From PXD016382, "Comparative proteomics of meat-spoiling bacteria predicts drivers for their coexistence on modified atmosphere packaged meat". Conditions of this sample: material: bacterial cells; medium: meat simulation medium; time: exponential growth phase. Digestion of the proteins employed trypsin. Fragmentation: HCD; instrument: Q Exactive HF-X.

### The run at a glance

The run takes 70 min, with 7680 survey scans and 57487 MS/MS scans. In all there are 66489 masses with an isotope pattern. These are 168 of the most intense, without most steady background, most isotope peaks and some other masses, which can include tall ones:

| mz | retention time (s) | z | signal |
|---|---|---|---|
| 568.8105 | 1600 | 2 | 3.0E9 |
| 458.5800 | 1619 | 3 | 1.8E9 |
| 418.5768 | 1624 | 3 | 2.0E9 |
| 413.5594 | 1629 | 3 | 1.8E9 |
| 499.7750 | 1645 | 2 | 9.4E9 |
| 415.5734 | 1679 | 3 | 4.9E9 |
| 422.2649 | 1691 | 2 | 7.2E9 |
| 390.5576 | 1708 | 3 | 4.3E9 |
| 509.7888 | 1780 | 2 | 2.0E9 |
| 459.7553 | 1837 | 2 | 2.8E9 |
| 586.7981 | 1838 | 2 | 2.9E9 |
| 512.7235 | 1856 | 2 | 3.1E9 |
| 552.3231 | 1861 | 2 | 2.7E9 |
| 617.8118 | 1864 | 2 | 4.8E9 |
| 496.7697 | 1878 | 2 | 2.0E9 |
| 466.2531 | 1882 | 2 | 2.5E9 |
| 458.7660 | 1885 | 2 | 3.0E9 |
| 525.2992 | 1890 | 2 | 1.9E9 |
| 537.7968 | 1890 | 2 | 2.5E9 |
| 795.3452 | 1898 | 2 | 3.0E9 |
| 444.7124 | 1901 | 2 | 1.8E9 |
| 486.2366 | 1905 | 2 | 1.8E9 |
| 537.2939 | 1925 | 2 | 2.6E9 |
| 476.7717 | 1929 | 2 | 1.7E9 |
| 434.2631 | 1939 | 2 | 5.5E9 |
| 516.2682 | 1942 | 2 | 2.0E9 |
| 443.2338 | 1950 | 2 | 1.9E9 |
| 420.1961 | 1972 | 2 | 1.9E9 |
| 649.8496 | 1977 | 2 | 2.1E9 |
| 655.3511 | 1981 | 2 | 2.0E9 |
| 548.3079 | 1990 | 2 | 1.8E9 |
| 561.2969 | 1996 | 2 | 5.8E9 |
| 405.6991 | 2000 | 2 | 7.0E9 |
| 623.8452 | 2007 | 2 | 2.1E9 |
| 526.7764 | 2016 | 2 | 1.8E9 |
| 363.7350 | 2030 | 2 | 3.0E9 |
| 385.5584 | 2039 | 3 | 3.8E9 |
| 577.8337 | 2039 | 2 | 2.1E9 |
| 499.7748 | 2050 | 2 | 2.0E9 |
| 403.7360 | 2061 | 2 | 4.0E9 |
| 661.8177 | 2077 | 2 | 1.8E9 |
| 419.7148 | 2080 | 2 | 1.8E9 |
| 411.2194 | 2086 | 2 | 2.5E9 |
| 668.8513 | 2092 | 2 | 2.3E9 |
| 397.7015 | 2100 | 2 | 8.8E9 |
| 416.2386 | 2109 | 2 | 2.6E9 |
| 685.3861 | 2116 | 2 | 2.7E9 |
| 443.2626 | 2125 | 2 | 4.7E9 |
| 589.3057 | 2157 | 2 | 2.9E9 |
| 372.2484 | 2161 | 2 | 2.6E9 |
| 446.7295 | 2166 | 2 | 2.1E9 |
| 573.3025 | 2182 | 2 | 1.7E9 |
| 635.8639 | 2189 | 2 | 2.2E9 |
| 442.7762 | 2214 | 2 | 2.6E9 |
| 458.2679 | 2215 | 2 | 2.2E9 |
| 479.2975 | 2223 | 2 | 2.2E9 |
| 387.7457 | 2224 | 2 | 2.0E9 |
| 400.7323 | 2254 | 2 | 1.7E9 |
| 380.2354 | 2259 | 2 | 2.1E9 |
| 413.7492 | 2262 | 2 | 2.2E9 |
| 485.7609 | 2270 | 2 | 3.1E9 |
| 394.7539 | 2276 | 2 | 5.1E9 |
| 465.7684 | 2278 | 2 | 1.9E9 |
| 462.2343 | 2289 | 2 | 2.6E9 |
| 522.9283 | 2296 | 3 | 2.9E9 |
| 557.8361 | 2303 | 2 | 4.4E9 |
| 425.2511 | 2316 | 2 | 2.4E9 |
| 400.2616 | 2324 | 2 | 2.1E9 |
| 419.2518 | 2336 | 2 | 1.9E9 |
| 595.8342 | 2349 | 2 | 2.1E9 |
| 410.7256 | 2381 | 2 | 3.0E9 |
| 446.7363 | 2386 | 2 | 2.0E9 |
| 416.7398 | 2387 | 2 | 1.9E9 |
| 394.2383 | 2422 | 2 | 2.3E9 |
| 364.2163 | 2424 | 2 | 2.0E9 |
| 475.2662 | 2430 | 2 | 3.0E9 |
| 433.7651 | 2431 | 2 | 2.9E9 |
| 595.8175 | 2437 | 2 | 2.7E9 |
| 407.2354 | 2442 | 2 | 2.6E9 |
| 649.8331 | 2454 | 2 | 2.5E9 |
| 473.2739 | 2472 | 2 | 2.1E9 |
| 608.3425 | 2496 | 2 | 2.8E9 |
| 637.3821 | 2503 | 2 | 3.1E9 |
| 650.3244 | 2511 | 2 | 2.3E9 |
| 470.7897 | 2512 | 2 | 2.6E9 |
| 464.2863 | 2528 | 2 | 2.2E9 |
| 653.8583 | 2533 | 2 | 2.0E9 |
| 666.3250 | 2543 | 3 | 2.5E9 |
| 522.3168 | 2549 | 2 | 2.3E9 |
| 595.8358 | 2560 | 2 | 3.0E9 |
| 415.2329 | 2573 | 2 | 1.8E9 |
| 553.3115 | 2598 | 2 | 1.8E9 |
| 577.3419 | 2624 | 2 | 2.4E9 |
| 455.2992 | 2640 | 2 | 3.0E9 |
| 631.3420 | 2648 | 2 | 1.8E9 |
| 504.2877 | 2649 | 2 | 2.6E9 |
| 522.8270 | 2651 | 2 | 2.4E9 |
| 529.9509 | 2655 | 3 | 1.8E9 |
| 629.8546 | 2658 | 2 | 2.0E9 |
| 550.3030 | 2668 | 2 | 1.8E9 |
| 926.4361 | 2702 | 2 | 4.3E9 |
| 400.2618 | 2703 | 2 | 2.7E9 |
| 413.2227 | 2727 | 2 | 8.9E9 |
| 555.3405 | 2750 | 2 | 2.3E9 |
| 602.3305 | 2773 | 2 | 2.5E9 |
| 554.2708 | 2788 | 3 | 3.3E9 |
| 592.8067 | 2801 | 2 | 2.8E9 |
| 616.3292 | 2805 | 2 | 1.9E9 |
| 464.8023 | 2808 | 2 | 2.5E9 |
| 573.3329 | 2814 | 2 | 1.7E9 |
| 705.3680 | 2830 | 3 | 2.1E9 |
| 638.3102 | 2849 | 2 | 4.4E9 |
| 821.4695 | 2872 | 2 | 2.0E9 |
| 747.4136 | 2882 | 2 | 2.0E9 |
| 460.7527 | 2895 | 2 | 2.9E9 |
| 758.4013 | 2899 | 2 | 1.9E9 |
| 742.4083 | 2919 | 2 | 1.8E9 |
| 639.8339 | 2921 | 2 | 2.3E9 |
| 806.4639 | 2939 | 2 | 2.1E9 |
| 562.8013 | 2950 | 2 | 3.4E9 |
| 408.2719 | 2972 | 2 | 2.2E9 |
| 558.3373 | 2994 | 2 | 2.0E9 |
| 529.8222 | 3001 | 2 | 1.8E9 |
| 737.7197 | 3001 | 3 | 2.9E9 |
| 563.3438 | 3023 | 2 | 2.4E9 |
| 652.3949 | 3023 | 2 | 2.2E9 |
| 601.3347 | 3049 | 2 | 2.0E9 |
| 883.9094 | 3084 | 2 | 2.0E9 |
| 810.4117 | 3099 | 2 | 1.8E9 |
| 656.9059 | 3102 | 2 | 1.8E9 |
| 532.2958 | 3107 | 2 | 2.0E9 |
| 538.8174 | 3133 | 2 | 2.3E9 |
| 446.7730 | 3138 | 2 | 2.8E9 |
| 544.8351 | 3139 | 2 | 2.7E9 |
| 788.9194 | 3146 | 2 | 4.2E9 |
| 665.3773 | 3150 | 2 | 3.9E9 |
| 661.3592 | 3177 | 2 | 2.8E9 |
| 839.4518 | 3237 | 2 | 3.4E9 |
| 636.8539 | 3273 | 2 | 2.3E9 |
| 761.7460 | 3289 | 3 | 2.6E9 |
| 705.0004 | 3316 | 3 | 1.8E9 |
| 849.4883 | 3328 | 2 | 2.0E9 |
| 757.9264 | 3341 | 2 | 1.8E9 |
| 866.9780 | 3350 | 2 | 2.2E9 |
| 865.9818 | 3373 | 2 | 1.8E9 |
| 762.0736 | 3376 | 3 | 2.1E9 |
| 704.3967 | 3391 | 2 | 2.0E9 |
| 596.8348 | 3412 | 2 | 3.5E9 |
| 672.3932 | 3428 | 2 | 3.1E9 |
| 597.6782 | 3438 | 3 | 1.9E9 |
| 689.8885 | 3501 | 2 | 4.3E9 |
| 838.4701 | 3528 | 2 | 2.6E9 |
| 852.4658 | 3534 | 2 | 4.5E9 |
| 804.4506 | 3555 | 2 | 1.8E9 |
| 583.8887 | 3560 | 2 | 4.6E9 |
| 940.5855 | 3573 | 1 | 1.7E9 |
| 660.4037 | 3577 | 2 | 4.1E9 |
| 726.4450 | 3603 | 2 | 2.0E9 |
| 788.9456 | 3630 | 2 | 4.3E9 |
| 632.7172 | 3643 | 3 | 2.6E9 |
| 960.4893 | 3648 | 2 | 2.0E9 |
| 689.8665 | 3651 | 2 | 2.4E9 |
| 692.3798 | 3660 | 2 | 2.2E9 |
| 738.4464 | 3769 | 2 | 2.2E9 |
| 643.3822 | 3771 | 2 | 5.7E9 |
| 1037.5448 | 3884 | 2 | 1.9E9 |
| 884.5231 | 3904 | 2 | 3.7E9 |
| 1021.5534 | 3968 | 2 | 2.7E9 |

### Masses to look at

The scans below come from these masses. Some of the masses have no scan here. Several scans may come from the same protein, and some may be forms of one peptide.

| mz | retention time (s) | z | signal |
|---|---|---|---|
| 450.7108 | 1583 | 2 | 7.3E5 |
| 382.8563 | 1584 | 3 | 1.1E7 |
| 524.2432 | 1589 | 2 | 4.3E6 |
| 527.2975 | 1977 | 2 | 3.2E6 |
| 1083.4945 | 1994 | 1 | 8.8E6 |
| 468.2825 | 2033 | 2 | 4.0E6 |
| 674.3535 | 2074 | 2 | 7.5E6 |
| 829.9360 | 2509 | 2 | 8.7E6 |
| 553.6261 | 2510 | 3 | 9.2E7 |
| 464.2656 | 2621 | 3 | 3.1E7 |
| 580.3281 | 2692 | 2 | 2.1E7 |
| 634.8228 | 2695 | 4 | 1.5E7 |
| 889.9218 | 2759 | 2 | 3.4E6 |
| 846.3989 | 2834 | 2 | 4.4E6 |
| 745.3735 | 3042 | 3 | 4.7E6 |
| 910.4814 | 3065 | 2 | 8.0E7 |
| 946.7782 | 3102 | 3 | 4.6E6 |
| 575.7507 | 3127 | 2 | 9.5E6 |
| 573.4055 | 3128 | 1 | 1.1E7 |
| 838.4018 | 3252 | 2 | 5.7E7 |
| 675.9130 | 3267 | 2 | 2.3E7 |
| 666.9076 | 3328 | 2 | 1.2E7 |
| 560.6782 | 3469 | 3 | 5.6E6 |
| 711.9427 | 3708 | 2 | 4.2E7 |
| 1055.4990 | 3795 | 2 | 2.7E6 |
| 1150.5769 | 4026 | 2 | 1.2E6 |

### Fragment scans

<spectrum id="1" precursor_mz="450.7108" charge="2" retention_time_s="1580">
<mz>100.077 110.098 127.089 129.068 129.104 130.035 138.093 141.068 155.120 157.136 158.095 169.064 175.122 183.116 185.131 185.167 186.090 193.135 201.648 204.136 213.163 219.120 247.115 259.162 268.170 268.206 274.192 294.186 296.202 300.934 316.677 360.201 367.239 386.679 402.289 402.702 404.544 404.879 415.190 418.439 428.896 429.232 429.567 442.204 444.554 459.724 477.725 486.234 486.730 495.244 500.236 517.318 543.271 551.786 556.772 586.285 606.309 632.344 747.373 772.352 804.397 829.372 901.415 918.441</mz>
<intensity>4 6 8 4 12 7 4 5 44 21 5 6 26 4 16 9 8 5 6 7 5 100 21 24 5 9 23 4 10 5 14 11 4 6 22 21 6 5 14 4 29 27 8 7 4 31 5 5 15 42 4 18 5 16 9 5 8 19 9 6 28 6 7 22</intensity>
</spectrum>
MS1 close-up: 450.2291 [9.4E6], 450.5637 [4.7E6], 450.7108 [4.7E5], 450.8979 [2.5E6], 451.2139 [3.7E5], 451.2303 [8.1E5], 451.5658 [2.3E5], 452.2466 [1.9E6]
Assignments: y2 at 204.136, y5 at 586.285, y7 at 772.352, y7(2+) at 386.679, y8 at 829.372, y8(2+) at 415.190, b2 at 129.068, b3 at 186.090, y1-18 at 129.104, a3 at 158.095
Hits:
* AGGENMHGK (confidence 70%)
* something unlisted (confidence 30%)
Source protein: Peptidase T (pepT, A0A1D2LGF3), if the peptide is right

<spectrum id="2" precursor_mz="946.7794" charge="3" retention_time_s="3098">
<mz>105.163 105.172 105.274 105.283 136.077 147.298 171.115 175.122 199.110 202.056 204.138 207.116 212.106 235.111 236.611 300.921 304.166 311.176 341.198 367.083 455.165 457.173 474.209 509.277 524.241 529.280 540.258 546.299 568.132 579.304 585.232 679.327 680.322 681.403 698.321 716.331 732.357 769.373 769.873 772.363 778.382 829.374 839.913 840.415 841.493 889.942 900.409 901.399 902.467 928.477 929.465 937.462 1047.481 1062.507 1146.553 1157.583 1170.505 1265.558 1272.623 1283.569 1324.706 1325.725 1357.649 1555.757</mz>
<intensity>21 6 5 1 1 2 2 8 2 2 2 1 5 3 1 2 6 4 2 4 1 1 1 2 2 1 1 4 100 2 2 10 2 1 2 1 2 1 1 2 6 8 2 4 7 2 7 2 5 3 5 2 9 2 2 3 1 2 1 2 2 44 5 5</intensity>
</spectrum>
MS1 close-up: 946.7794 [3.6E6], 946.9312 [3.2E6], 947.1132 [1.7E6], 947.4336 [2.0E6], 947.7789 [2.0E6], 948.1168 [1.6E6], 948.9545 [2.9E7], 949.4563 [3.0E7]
Assignments: y2 at 204.138, y3 at 341.198, y8 at 829.374, y9 at 900.409, y10 at 1047.481, y10(2+) at 524.241, y11 at 1146.553, y13 at 1357.649, y13(2+) at 679.327, y15 at 1555.757, y15(2+) at 778.382, b8 at 716.331, b13 at 1283.569, y15-18(2+) at 769.373, y15-17(2+) at 769.873, b6-18 at 457.173, b7-18 at 585.232, b8-18 at 698.321, b13-18 at 1265.558, immonium Y at 136.077
Hits:
* GGTDGSQLSYM[Oxidation]GLPTPNVFAGGENMHGK (confidence 90%)
Source protein: Peptidase T (pepT, A0A1D2LGF3)

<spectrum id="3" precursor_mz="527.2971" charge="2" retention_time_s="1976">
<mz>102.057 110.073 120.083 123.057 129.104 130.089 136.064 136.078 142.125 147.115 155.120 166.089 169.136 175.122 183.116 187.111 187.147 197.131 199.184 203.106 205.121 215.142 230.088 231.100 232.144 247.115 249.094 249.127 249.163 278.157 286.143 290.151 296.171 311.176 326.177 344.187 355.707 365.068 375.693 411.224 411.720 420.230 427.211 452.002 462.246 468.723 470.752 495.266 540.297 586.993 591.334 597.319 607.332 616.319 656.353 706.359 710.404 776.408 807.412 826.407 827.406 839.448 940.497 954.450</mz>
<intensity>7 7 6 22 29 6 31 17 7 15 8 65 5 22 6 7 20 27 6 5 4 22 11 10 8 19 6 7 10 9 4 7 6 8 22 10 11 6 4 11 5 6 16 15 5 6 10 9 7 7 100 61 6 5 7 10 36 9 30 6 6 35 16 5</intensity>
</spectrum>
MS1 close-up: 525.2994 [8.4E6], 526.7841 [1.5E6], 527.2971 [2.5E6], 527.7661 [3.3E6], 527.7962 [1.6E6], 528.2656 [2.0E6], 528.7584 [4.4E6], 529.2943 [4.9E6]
Assignments: y1 at 175.122, y2 at 290.151, y3 at 427.211, y4 at 540.297, y5 at 597.319, y6 at 710.404, y6(2+) at 355.707, y7 at 839.448, y7(2+) at 420.230, y8 at 940.497, y8(2+) at 470.752, b2 at 215.142, b3 at 344.187, y7-18(2+) at 411.224, y7-17(2+) at 411.720, b2-18 at 197.131, b3-18 at 326.177, a2 at 187.147, immonium E at 102.057, immonium H at 110.073
Hits:
* LTEIGIHDR (confidence 99%)
Source protein: DNA-binding response regulator (CNY62_09305, A0A291C1E7)
Apparently also in the isolation window: VM[Oxidation]TDPYVGR [z=2] - y2 at 232.144, b2 at 247.115, y5 at 591.334, y6 at 706.359, y7 at 807.412, y8 at 954.450

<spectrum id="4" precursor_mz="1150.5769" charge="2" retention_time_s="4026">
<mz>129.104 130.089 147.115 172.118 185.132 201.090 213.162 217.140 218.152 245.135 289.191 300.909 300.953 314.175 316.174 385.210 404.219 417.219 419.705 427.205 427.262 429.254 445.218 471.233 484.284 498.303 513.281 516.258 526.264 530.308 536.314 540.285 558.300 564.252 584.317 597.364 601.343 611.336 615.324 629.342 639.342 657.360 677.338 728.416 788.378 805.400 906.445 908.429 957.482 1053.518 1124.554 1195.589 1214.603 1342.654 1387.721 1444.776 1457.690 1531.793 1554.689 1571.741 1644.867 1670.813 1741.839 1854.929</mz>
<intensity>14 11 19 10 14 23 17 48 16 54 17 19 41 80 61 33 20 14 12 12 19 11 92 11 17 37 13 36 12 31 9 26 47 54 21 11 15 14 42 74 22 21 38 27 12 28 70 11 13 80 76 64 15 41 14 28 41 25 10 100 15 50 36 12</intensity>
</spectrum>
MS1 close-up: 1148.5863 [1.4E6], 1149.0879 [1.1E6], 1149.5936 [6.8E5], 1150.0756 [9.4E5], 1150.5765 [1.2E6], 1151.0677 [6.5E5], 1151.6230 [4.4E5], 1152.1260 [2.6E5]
Assignments: none
Hits: no peptide assigned

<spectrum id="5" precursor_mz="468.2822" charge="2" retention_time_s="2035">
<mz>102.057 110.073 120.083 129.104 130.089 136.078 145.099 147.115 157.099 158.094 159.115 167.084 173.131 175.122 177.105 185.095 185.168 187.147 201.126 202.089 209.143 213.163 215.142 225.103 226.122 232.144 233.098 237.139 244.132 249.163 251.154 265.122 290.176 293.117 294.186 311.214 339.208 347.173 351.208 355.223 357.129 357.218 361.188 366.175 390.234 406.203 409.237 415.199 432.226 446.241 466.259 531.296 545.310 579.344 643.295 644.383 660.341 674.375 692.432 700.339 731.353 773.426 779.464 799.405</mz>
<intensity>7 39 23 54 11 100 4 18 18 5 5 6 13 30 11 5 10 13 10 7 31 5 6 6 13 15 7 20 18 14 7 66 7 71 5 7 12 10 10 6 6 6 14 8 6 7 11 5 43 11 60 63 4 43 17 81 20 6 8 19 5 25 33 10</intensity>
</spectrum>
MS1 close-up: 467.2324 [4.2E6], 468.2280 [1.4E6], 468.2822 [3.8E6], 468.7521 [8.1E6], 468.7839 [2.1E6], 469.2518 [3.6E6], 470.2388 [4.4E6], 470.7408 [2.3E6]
Assignments: y1 at 175.122, y3 at 409.237, y4 at 466.259, y5 at 579.344, y5(2+) at 290.176, y6 at 692.432, y7 at 779.464, y7(2+) at 390.234, b2 at 157.099, b3 at 244.132, b4 at 357.218, y1-17 at 158.094, b3-18 at 226.122, b4-18 at 339.208, a2 at 129.104, immonium H at 110.073
Hits:
* GVSLIGPHR (confidence 99%)
Source protein: DNA replication and repair protein RecF (recF, A0A1D2LGQ6)
Apparently also in the isolation window: YEIVAGER [z=2] - b2 at 293.117, y3 at 361.188, b3 at 406.203, y4 at 432.226, y5 at 531.296, y6 at 644.383, y7 at 773.426

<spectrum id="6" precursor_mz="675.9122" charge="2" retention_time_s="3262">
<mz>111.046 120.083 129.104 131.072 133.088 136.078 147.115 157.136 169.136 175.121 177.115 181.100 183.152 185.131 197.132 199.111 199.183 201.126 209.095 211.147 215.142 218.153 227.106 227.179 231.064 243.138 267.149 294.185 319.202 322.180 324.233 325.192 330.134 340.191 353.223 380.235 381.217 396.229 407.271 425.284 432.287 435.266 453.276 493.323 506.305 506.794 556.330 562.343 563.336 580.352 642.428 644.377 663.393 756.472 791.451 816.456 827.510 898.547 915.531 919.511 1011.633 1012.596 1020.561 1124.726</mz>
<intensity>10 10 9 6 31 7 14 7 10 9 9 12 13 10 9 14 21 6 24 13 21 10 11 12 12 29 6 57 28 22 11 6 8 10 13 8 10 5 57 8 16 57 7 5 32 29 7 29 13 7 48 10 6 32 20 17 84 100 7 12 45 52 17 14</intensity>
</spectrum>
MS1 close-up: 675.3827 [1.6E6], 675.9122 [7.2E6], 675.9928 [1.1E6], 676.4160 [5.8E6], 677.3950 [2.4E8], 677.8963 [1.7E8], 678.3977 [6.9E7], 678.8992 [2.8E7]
Assignments: y1 at 147.115, y2 at 218.153, y3 at 319.202, y4 at 432.287, y6 at 642.428, y7 at 756.472, y8 at 827.510, y9 at 898.547, y10 at 1011.633, y11 at 1124.726, b2 at 227.106, b3 at 340.191, b4 at 453.276, y1-18 at 129.104, y2-17 at 201.126, b2-18 at 209.095, b3-18 at 322.180, b4-18 at 435.266, b5-18 at 506.305, a2 at 199.111, a4 at 425.284, int(LA-28) at 157.136, int(PI-28) at 183.152, int(LA) at 185.131, int(LT-18) at 197.132, int(IL-28) at 199.183, int(PI) at 211.147, int(LT) at 215.142, int(IL) at 227.179, int(PIL) at 324.233, int(NPL) at 325.192, int(ANPL) at 396.229, int(PILAAN) at 580.352
Hits:
* EPILAANPLLTAK (confidence 99%)
Source protein: Hydroxyacid dehydrogenase (CNY62_12065, A0A1D2LVK5)
Apparently also in the isolation window: DDVTQFNELLR [z=2] - y1 at 175.121, b2 at 231.064, b3 at 330.134, y5 at 644.377, y6 at 791.451, y7 at 919.511, y8 at 1020.561

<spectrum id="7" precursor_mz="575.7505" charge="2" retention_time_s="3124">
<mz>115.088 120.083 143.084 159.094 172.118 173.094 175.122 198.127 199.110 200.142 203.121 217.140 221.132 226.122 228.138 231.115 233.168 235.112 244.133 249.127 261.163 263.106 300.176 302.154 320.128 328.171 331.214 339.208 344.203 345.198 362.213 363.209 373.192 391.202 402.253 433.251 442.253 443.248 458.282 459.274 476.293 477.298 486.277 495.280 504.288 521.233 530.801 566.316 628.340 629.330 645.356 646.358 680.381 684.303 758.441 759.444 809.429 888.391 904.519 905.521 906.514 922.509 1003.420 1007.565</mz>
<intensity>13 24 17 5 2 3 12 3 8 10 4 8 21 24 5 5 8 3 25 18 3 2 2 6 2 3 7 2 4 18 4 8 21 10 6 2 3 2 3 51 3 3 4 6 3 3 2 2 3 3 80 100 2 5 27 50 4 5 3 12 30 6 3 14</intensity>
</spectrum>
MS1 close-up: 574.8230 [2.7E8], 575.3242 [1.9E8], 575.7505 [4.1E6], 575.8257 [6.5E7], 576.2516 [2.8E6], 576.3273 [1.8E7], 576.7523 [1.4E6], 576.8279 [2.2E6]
Assignments: y1 at 175.122, y3 at 521.233, y4 at 684.303, y6 at 888.391, y7 at 1003.420, b2 at 263.106, b3 at 320.128, a2 at 235.112, immonium F at 120.083, immonium W at 159.094
Hits:
* FDGFYWC[Carbamidomethyl]R (confidence 90%)
Source protein: DNA-binding response regulator (CNY62_09305, A0A291C1E7)
Apparently also in the isolation window: AATFIWGAGVR [z=2] - b2 at 143.084, b3 at 244.133, y3 at 331.214, b4 at 391.202, y4 at 402.253, y5 at 459.274, b5 at 504.288, y6 at 645.356, y7 at 758.441

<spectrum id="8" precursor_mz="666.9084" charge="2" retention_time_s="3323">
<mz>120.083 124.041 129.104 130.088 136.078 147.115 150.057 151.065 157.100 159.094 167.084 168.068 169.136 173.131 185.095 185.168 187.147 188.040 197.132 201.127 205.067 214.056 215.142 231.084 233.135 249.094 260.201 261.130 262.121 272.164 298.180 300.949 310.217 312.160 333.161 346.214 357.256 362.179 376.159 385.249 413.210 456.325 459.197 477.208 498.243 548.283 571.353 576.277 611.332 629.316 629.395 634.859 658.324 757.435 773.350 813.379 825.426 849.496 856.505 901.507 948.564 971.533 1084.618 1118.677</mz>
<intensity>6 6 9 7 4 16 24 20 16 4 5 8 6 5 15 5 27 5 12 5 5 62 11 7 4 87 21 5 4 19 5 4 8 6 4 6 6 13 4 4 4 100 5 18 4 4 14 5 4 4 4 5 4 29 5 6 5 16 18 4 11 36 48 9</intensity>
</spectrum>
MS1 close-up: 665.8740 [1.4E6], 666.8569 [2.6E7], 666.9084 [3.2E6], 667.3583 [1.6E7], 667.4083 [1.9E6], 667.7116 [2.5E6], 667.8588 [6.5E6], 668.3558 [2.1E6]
Assignments: y1 at 147.115, y3 at 346.214, y8 at 849.496, y9 at 948.564, y11 at 1118.677, b2 at 215.142, b3 at 272.164, b4 at 385.249, y1-18 at 129.104, y1-17 at 130.088, b2-18 at 197.132, b9-18 at 856.505, a2 at 187.147, a4 at 357.256, immonium Y at 136.078
Hits:
* TLGLVGYGLIAQK (confidence 99%)
Source protein: Hydroxyacid dehydrogenase (CNY62_12065, A0A1D2LVK5)

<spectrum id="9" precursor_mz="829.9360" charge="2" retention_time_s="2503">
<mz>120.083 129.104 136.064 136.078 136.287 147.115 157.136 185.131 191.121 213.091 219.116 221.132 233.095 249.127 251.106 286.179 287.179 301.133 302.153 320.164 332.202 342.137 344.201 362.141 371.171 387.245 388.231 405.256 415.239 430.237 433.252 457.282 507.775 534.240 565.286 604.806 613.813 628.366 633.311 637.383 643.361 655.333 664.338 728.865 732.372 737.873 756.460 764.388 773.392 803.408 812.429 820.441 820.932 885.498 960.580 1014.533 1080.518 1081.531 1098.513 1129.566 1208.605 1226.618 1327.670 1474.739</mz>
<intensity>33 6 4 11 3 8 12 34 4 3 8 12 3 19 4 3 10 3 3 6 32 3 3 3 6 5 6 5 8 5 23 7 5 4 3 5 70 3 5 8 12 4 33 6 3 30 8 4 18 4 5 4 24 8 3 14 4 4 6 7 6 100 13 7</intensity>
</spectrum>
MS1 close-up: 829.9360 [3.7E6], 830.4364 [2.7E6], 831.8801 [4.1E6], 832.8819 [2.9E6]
Assignments: y1 at 147.115, y4 at 430.237, y6 at 643.361, y8 at 885.498, y9 at 1014.533, y9(2+) at 507.775, y10 at 1129.566, y10(2+) at 565.286, y11 at 1226.618, y11(2+) at 613.813, y12 at 1327.670, y12(2+) at 664.338, y13 at 1474.739, y13(2+) at 737.873, y14(2+) at 773.392, b2 at 185.131, b3 at 332.202, b4 at 433.252, y1-18 at 129.104, y11-18 at 1208.605, y11-18(2+) at 604.806, y12-18(2+) at 655.333, y13-18(2+) at 728.865, y14-18(2+) at 764.388, b4-18 at 415.239, a2 at 157.136, a4 at 405.256, p-18(2+) at 820.932, int(AF-28) at 191.121, int(PD) at 213.091, int(AF) at 219.116, int(FT-28) at 221.132, int(FT) at 249.127, int(AFT-18) at 302.153, int(AFT) at 320.164, int(PDE) at 342.137, immonium F at 120.083
Hits:
* IAFTPDEEIGRGPEK (confidence 99%)
Source protein: Peptidase T (pepT, A0A1D2LGF3)

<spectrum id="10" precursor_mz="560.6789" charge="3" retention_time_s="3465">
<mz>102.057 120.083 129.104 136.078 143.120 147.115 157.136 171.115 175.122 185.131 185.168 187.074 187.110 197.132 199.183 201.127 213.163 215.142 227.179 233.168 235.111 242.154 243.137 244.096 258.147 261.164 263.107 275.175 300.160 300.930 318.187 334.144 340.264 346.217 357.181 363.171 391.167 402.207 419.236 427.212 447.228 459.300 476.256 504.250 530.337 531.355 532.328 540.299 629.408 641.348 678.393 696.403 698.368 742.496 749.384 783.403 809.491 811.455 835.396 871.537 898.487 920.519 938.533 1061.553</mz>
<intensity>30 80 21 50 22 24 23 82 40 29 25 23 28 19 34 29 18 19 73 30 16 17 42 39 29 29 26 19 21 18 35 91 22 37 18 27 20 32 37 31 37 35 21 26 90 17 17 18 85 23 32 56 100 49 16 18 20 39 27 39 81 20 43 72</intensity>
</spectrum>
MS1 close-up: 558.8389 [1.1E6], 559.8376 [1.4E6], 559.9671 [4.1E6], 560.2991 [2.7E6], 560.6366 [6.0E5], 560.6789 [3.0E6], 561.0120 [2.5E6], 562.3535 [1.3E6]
Assignments: y1 at 147.115, y2 at 275.175, y3 at 346.217, y4 at 459.300, y5 at 530.337, y6 at 629.408, y7 at 742.496, y8 at 871.537, b2 at 258.147, b6 at 696.403, b7 at 809.491, b8 at 938.533, y1-18 at 129.104, b6-18 at 678.393, b8-18 at 920.519, a1 at 102.057
Hits:
* EKIEPVIEIVALAQK (confidence 99%)
Source protein: Peptidase T (pepT, A0A1D2LGF3)
Apparently also in the isolation window: IGADFLYSLGTLHDR [z=3] - b2 at 171.115, y1 at 175.122, b3 at 242.154, b4 at 357.181, y3 at 427.212, b5 at 504.250, y4 at 540.299, y5 at 641.348, y6 at 698.368, y7 at 811.455, y8 at 898.487, y9 at 1061.553

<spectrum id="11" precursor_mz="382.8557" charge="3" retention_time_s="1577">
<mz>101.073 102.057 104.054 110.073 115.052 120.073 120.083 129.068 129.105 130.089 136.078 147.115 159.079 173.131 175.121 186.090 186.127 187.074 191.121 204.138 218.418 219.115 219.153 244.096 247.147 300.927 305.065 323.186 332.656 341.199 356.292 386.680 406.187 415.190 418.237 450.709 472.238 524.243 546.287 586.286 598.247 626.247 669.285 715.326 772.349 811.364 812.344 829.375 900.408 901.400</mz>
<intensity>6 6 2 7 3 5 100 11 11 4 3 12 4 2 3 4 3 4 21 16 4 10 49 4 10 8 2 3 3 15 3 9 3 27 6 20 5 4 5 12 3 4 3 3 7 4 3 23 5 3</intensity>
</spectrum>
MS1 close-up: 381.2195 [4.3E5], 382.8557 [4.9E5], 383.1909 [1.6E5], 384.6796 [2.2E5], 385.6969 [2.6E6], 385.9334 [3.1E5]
Relative to scan 2, this peptide measures about 1691.77 Da lighter. Recurring here: scan 2's y2, y3, y8, y9 and y10(2+).
Assignments: y1 at 147.115, y2 at 204.138, y3 at 341.199, y4 at 472.238, y5 at 586.286, y6 at 715.326, y7 at 772.349, y7(2+) at 386.680, y8 at 829.375, y8(2+) at 415.190, y9 at 900.408, y9(2+) at 450.709, y10(2+) at 524.243, b2 at 247.147, y1-18 at 129.105, y1-17 at 130.089, y2-18 at 186.127, y3-18 at 323.186, y8-18 at 811.364, y8-17 at 812.344, y8-18(2+) at 406.187, a2 at 219.153, int(AG-28) at 101.073, int(GG) at 115.052, int(AG) at 129.068, int(GE-28) at 159.079, int(AGG) at 186.090, int(GE) at 187.074, int(FA-28) at 191.121, int(FA) at 219.115, int(EN) at 244.096, immonium E at 102.057, immonium M at 104.054, immonium H at 110.073, immonium F at 120.083
Hits:
* VFAGGENMHGK (confidence 99%)
Source protein: Peptidase T (pepT, A0A1D2LGF3)

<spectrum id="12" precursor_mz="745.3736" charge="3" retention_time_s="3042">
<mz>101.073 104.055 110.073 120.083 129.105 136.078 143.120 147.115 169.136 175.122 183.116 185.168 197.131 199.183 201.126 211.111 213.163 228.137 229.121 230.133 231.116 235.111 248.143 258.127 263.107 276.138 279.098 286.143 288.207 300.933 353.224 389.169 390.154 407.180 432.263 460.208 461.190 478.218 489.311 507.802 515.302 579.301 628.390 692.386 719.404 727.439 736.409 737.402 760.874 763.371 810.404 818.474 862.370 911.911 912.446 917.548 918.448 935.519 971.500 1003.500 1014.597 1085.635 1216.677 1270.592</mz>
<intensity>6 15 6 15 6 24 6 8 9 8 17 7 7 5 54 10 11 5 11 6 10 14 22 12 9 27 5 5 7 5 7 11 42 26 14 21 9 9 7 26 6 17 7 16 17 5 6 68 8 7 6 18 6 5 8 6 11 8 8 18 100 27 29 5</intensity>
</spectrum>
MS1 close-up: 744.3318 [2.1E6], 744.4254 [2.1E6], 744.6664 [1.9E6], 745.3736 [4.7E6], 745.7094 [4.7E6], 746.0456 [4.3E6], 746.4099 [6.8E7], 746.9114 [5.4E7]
Assignments: y1 at 175.122, y4 at 432.263, y5 at 579.301, y6 at 692.386, y11 at 1270.592, y13(2+) at 760.874, y14(2+) at 810.404, y16(2+) at 918.448, y18(2+) at 1003.500, b2 at 229.121, b3 at 286.143, y5-64 at 515.302, y6-64 at 628.390, y18-64(2+) at 971.500, b2-18 at 211.111, a2 at 201.126, immonium M at 104.055, immonium H at 110.073, immonium Y at 136.078
Hits:
* EVGLTDVHLDENGYLM[Oxidation]GTVR (confidence 99%)
Source protein: Peptidase T (pepT, A0A1D2LGF3)

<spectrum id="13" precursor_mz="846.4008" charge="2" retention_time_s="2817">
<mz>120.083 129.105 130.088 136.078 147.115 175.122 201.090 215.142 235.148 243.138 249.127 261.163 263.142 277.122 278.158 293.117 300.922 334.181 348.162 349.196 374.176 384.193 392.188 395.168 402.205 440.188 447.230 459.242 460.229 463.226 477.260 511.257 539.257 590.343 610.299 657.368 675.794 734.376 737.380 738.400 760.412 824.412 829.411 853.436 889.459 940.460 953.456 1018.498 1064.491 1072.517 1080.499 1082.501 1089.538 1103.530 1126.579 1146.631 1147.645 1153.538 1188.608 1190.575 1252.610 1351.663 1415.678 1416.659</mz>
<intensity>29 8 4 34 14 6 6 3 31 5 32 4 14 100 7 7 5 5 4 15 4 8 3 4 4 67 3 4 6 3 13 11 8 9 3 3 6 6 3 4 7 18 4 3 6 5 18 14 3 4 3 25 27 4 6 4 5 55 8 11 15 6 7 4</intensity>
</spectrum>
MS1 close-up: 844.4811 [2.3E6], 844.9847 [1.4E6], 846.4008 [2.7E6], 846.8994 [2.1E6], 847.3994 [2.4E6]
Assignments: y1 at 147.115, y2 at 278.158, y3 at 349.196, y4 at 477.260, y5 at 590.343, y6 at 737.380, y7 at 824.412, y8 at 953.456, y9 at 1082.501, y10 at 1153.538, y11 at 1252.610, y12 at 1415.678, b2 at 277.122, b3 at 440.188, b4 at 539.257, b5 at 610.299, y1-18 at 129.105, y1-17 at 130.088, y4-18 at 459.242, y4-17 at 460.229, y7-64 at 760.412, y8-64 at 889.459, y9-64 at 1018.498, y9-18 at 1064.491, y10-64 at 1089.538, y11-64 at 1188.608, a2 at 249.127, int(AE) at 201.090, int(YV-28) at 235.148, int(YV) at 263.142, int(EY) at 293.117, int(YVA) at 334.181, int(SM[Oxidation]I) at 348.162, int(EYV-18) at 374.176, int(EYV) at 392.188, int(EYVA) at 463.226, immonium F at 120.083, immonium Y at 136.078
Hits:
* FEYVAEESM[Oxidation]IQAMK (confidence 99%)
Source protein: Peptidase T (pepT, A0A1D2LGF3)

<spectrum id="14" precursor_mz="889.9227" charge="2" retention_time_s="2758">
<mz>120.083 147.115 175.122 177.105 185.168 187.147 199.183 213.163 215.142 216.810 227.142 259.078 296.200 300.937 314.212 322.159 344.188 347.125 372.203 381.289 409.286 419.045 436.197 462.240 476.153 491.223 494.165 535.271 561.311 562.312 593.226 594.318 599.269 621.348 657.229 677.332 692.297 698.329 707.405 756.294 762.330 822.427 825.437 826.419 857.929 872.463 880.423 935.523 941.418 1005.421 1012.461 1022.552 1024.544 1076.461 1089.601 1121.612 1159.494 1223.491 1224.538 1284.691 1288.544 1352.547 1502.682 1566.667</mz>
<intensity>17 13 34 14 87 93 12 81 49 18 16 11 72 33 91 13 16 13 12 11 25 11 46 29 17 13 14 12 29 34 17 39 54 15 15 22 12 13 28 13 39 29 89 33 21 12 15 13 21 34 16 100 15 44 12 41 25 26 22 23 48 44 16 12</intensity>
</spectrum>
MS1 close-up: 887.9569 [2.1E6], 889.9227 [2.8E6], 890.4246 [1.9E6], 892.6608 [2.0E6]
Assignments: y1 at 175.122, y2 at 322.159, y3 at 436.197, y4 at 599.269, y5 at 762.330, y7 at 1005.421, y8 at 1076.461, y9 at 1223.491, y10 at 1352.547, y12 at 1566.667, b2 at 213.163, b3 at 314.212, y3-64 at 372.203, y4-64 at 535.271, y7-64 at 941.418, y8-64 at 1012.461, y9-64 at 1159.494, y10-64 at 1288.544, y12-64 at 1502.682, b3-18 at 296.200, b4-18 at 409.286, a2 at 185.168, int(TIE) at 344.188, int(TIEM[Oxidation]) at 491.223
Hits:
* VITIEM[Oxidation]ADQYYNM[Oxidation]R (confidence 99%)
Source protein: Peptidase T (pepT, A0A1D2LGF3)

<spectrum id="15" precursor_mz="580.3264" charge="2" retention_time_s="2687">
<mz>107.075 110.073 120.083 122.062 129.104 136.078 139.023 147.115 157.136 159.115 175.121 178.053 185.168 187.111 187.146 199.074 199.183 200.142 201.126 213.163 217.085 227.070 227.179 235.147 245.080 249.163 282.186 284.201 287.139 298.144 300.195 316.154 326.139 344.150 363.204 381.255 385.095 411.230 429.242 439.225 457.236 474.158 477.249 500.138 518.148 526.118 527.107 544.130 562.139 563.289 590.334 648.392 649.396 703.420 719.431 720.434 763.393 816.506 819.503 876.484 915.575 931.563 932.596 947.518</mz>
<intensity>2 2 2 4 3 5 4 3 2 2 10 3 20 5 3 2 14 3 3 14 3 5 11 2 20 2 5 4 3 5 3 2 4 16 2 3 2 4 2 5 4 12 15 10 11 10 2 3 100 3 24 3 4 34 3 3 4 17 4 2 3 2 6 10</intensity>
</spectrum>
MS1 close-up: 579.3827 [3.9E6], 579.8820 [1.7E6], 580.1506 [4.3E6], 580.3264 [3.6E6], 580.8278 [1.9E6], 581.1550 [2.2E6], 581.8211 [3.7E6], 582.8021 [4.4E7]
Assignments: y1 at 175.121, y3 at 363.204, y4 at 477.249, y5 at 590.334, y6 at 703.420, y7 at 816.506, y8 at 915.575, b2 at 245.080, b3 at 344.150, b4 at 457.236, b2-18 at 227.070, b3-18 at 326.139, b4-18 at 439.225, a2 at 217.085, a3 at 316.154, a4 at 429.242
Hits:
* EDVILINTSR (confidence 99%)
Source protein: Hydroxyacid dehydrogenase (CNY62_12065, A0A1D2LVK5)

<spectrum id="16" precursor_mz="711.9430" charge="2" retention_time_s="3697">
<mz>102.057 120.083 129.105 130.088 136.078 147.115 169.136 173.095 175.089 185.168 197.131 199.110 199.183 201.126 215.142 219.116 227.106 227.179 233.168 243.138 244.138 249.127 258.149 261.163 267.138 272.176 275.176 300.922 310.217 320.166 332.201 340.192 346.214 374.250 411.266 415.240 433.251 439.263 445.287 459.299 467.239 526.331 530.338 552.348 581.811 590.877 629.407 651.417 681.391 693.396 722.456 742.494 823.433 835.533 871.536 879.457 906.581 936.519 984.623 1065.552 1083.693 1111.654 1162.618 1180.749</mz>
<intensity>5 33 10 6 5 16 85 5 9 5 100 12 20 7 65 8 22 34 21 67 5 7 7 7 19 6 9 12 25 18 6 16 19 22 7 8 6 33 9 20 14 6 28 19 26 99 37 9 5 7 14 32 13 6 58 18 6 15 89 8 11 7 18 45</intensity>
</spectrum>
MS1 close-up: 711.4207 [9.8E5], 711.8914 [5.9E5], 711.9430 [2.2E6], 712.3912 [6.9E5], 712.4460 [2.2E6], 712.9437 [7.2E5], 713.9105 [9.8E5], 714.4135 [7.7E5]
Against scan 10, this peptide measures about 257.14 Da lighter. Shared peaks include scan 10's y1, y2, y3, y4, y5, y6, y7 and y8. Shifted by that mass: scan 10's b6 to 439.263 (b4 here), b7 to 552.348 (b5 here), b8 to 681.391 (b6 here).
Assignments: y1 at 147.115, y2 at 275.176, y3 at 346.214, y4 at 459.299, y5 at 530.338, y6 at 629.407, y7 at 742.494, y8 at 871.536, y9 at 984.623, y10 at 1083.693, y11 at 1180.749, y11(2+) at 590.877, b2 at 243.138, b3 at 340.192, b4 at 439.263, b5 at 552.348, b6 at 681.391, y1-18 at 129.105, y1-17 at 130.088, y2-17 at 258.149, a2 at 215.142, a4 at 411.266, int(PV-28) at 169.136, int(PV) at 197.131, int(EP-28) at 199.110, int(EP) at 227.106, int(PVI) at 310.217, int(PVIEIV) at 651.417, immonium E at 102.057
Hits:
* IEPVIEIVALAQK (confidence 99%)
Source protein: Peptidase T (pepT, A0A1D2LGF3)

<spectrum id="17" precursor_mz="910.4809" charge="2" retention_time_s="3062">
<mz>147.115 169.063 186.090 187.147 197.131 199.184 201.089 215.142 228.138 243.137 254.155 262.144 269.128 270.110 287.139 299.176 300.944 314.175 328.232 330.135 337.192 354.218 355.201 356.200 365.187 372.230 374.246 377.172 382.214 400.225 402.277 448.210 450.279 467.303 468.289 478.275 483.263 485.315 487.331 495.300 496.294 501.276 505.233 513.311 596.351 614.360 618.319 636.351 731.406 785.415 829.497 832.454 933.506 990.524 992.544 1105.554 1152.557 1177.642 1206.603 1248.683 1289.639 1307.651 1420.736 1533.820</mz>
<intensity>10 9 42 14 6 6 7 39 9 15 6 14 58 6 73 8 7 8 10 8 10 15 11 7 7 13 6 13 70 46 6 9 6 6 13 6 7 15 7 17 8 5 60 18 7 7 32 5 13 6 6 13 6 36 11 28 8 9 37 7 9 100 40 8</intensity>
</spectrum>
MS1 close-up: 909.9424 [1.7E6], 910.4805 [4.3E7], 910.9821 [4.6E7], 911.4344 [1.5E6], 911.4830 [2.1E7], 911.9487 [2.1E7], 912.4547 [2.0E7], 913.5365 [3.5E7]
Assignments: y1 at 147.115, y2 at 262.144, y3 at 377.172, y4 at 448.210, y5 at 505.233, y6 at 618.319, y7 at 731.406, y8 at 832.454, y9 at 933.506, y10 at 990.524, y11 at 1105.554, y12 at 1206.603, y13 at 1307.651, y14 at 1420.736, y15 at 1533.820, b2 at 186.090, b3 at 287.139, b4 at 400.225, b5 at 513.311, b6 at 614.360, y13-18 at 1289.639, b2-17 at 169.063, b3-18 at 269.128, b3-17 at 270.110, b4-18 at 382.214, b5-18 at 495.300, b6-18 at 596.351, a4 at 372.230, a5 at 485.315, int(TL-28) at 187.147, int(TL-18) at 197.131, int(TL) at 215.142
Hits:
* GQTLITTDGTTLLGADDK (confidence 99%)
Source protein: Peptidase T (pepT, A0A1D2LGF3)
Apparently also in the isolation window: LEAEEAANYDQVLNIK [z=2] - b2 at 243.137, b3 at 314.175, y3 at 374.246, y4 at 487.331, y10 at 1177.642, y11 at 1248.683

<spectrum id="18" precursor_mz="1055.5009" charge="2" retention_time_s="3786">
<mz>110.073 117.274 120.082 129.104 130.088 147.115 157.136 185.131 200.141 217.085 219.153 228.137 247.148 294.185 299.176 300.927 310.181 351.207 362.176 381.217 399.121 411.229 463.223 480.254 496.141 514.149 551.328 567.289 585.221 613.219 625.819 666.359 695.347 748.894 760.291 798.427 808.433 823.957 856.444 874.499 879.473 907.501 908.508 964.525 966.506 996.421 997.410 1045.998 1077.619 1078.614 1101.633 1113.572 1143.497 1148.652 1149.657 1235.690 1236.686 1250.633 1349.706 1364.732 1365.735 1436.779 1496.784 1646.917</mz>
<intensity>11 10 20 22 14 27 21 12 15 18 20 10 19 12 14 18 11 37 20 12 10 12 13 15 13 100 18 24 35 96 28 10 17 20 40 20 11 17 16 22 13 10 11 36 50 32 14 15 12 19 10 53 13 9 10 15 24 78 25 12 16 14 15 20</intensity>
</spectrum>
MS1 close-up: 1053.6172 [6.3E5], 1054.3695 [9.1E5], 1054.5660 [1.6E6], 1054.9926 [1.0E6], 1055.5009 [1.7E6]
Assignments: none
Hits: no reliable match

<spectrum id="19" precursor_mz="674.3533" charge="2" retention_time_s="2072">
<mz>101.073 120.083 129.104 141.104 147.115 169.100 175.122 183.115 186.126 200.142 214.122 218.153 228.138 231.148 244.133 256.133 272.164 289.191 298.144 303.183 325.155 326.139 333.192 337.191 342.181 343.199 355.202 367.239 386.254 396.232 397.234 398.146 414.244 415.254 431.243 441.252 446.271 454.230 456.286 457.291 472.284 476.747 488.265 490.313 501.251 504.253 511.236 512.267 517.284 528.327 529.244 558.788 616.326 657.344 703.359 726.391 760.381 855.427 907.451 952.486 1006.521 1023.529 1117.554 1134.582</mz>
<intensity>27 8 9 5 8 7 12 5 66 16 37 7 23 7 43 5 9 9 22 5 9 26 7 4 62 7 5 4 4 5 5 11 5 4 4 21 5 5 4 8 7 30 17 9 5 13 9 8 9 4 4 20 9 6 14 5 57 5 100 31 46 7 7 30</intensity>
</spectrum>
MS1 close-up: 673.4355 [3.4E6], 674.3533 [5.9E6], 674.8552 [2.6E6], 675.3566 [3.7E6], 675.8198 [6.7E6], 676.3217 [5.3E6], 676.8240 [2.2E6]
Assignments: y1 at 175.122, y2 at 303.183, y3 at 431.243, y4 at 488.265, y5 at 616.326, y6 at 703.359, y7 at 760.381, y8 at 907.451, y8(2+) at 454.230, y9 at 1006.521, y10 at 1134.582, b2 at 214.122, b3 at 342.181, b4 at 441.252, y10-17 at 1117.554, y10-18(2+) at 558.788, b3-17 at 325.155, a2 at 186.126, int(VQ-28) at 200.142, int(VQ) at 228.138, immonium Q at 101.073, immonium F at 120.083
Hits:
* NVQVFGSQGQQR (confidence 99%)
Source protein: DNA replication and repair protein RecF (recF, A0A1D2LGQ6)

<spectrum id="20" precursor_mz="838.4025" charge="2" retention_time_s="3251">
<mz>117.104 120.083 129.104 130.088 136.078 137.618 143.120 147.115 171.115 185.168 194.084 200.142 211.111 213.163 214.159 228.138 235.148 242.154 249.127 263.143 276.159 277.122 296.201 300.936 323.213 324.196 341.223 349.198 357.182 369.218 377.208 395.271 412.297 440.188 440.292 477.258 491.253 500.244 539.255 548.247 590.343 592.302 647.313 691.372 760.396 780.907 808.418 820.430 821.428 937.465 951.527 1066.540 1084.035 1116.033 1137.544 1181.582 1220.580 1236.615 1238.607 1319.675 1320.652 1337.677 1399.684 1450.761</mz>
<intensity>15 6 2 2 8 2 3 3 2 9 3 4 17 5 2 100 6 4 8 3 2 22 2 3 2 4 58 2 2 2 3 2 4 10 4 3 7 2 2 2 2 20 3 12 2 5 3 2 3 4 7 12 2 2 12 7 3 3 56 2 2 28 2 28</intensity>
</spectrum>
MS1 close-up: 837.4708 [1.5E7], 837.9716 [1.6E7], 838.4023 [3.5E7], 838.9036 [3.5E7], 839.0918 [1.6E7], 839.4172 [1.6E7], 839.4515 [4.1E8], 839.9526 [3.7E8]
Against scan 13, this peptide measures about 16.00 Da lighter. Shared peaks include that scan's b2, b3, b4, y1, y3, y4 and y5. Shifted by that mass: scan 13's y7 to 808.418, y8 to 937.465, y10 to 1137.544, y11 to 1236.615, y12 to 1399.684.
Assignments: y1 at 147.115, y3 at 349.198, y4 at 477.258, y5 at 590.343, y7 at 808.418, y8 at 937.465, y10 at 1137.544, y11 at 1236.615, y12 at 1399.684, b2 at 277.122, b3 at 440.188, b4 at 539.255, y1-18 at 129.104, y1-17 at 130.088, a2 at 249.127, immonium F at 120.083, immonium Y at 136.078
Hits:
* FEYVAEESMIQAMK (confidence 99%)
Source protein: Peptidase T (pepT, A0A1D2LGF3)

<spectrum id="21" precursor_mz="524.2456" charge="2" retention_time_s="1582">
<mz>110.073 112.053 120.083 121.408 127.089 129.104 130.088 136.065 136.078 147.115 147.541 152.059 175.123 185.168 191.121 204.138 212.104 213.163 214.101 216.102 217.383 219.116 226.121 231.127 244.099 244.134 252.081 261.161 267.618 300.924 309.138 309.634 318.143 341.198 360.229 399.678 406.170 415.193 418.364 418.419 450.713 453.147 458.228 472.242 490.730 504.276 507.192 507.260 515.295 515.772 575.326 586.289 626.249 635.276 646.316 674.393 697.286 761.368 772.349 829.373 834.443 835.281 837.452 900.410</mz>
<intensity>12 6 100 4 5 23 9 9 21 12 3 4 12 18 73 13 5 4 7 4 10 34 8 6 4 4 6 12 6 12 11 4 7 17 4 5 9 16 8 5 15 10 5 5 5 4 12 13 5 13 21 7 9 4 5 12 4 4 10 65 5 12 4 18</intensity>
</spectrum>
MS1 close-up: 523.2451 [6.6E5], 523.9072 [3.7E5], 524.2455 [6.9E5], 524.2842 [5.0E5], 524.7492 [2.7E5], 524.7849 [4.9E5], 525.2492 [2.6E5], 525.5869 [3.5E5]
Compared with scan 11, this peptide measures about 99.07 Da lighter. The peaks in common include that scan's y3, y4, y5, y7, y8, y8(2+), y9 and y9(2+).
Assignments: y1 at 147.115, y2 at 204.138, y3 at 341.198, y4 at 472.242, y5 at 586.289, y7 at 772.349, y8 at 829.373, y8(2+) at 415.193, y9 at 900.410, y9(2+) at 450.713, b2 at 219.116, y1-18 at 129.104, y1-17 at 130.088, a2 at 191.121, immonium H at 110.073, immonium F at 120.083
Hits:
* FAGGENMHGK (confidence 99%)
Source protein: Peptidase T (pepT, A0A1D2LGF3)

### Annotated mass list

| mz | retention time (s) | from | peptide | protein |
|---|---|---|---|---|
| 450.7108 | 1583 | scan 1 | AGGENMHGK (uncertain) | pepT, if the peptide is right |
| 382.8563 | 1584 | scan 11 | VFAGGENMHGK | pepT |
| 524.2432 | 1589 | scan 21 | FAGGENMHGK | pepT |
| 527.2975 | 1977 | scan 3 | LTEIGIHDR | DNA-binding response regulator (A0A291C1E7) |
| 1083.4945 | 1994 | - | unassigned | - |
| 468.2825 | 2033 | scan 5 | GVSLIGPHR | recF |
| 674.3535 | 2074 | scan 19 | NVQVFGSQGQQR | recF |
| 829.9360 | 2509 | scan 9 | IAFTPDEEIGRGPEK | pepT |
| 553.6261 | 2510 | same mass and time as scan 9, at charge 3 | IAFTPDEEIGRGPEK | pepT |
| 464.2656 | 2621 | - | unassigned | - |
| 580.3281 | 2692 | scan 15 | EDVILINTSR | Hydroxyacid dehydrogenase (A0A1D2LVK5) |
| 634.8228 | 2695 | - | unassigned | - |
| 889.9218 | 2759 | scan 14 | VITIEM[Oxidation]ADQYYNM[Oxidation]R | pepT |
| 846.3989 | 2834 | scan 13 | FEYVAEESM[Oxidation]IQAMK | pepT |
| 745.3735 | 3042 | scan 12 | EVGLTDVHLDENGYLM[Oxidation]GTVR | pepT |
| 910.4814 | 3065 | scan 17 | GQTLITTDGTTLLGADDK | pepT |
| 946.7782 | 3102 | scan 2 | GGTDGSQLSYM[Oxidation]GLPTPNVFAGGENMHGK | pepT |
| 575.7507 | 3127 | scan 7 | FDGFYWC[Carbamidomethyl]R | DNA-binding response regulator (A0A291C1E7) |
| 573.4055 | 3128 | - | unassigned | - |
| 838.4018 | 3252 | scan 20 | FEYVAEESMIQAMK | pepT |
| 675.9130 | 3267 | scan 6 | EPILAANPLLTAK | Hydroxyacid dehydrogenase (A0A1D2LVK5) |
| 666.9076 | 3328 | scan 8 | TLGLVGYGLIAQK | Hydroxyacid dehydrogenase (A0A1D2LVK5) |
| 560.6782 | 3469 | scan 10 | EKIEPVIEIVALAQK | pepT |
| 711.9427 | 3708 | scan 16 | IEPVIEIVALAQK | pepT |
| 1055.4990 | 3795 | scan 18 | unassigned | - |
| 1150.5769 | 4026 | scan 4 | unassigned | - |

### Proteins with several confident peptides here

- Scans 2, 9, 10, 11, 12, 13, 14, 16, 17, 20 and 21: 10 peptides of Peptidase T (pepT, A0A1D2LGF3). These scans cover residues 45-64, 125-142, 168-182, 310-338 and 354-395 of its 406 residues. Scan 1 may belong here too.
- Scans 3 and 7: 2 peptides of DNA-binding response regulator (CNY62_09305, A0A291C1E7). These scans cover residues 58-65 and 205-213 of its 225 residues.
- Scans 5 and 19: 2 peptides of DNA replication and repair protein RecF (recF, A0A1D2LGQ6). These scans cover residues 263-271 and 282-293 of its 383 residues.
- Scans 6, 8 and 15: 3 peptides of Hydroxyacid dehydrogenase (CNY62_12065, A0A1D2LVK5). These scans cover residues 152-164, 230-239 and 268-280 of its 321 residues.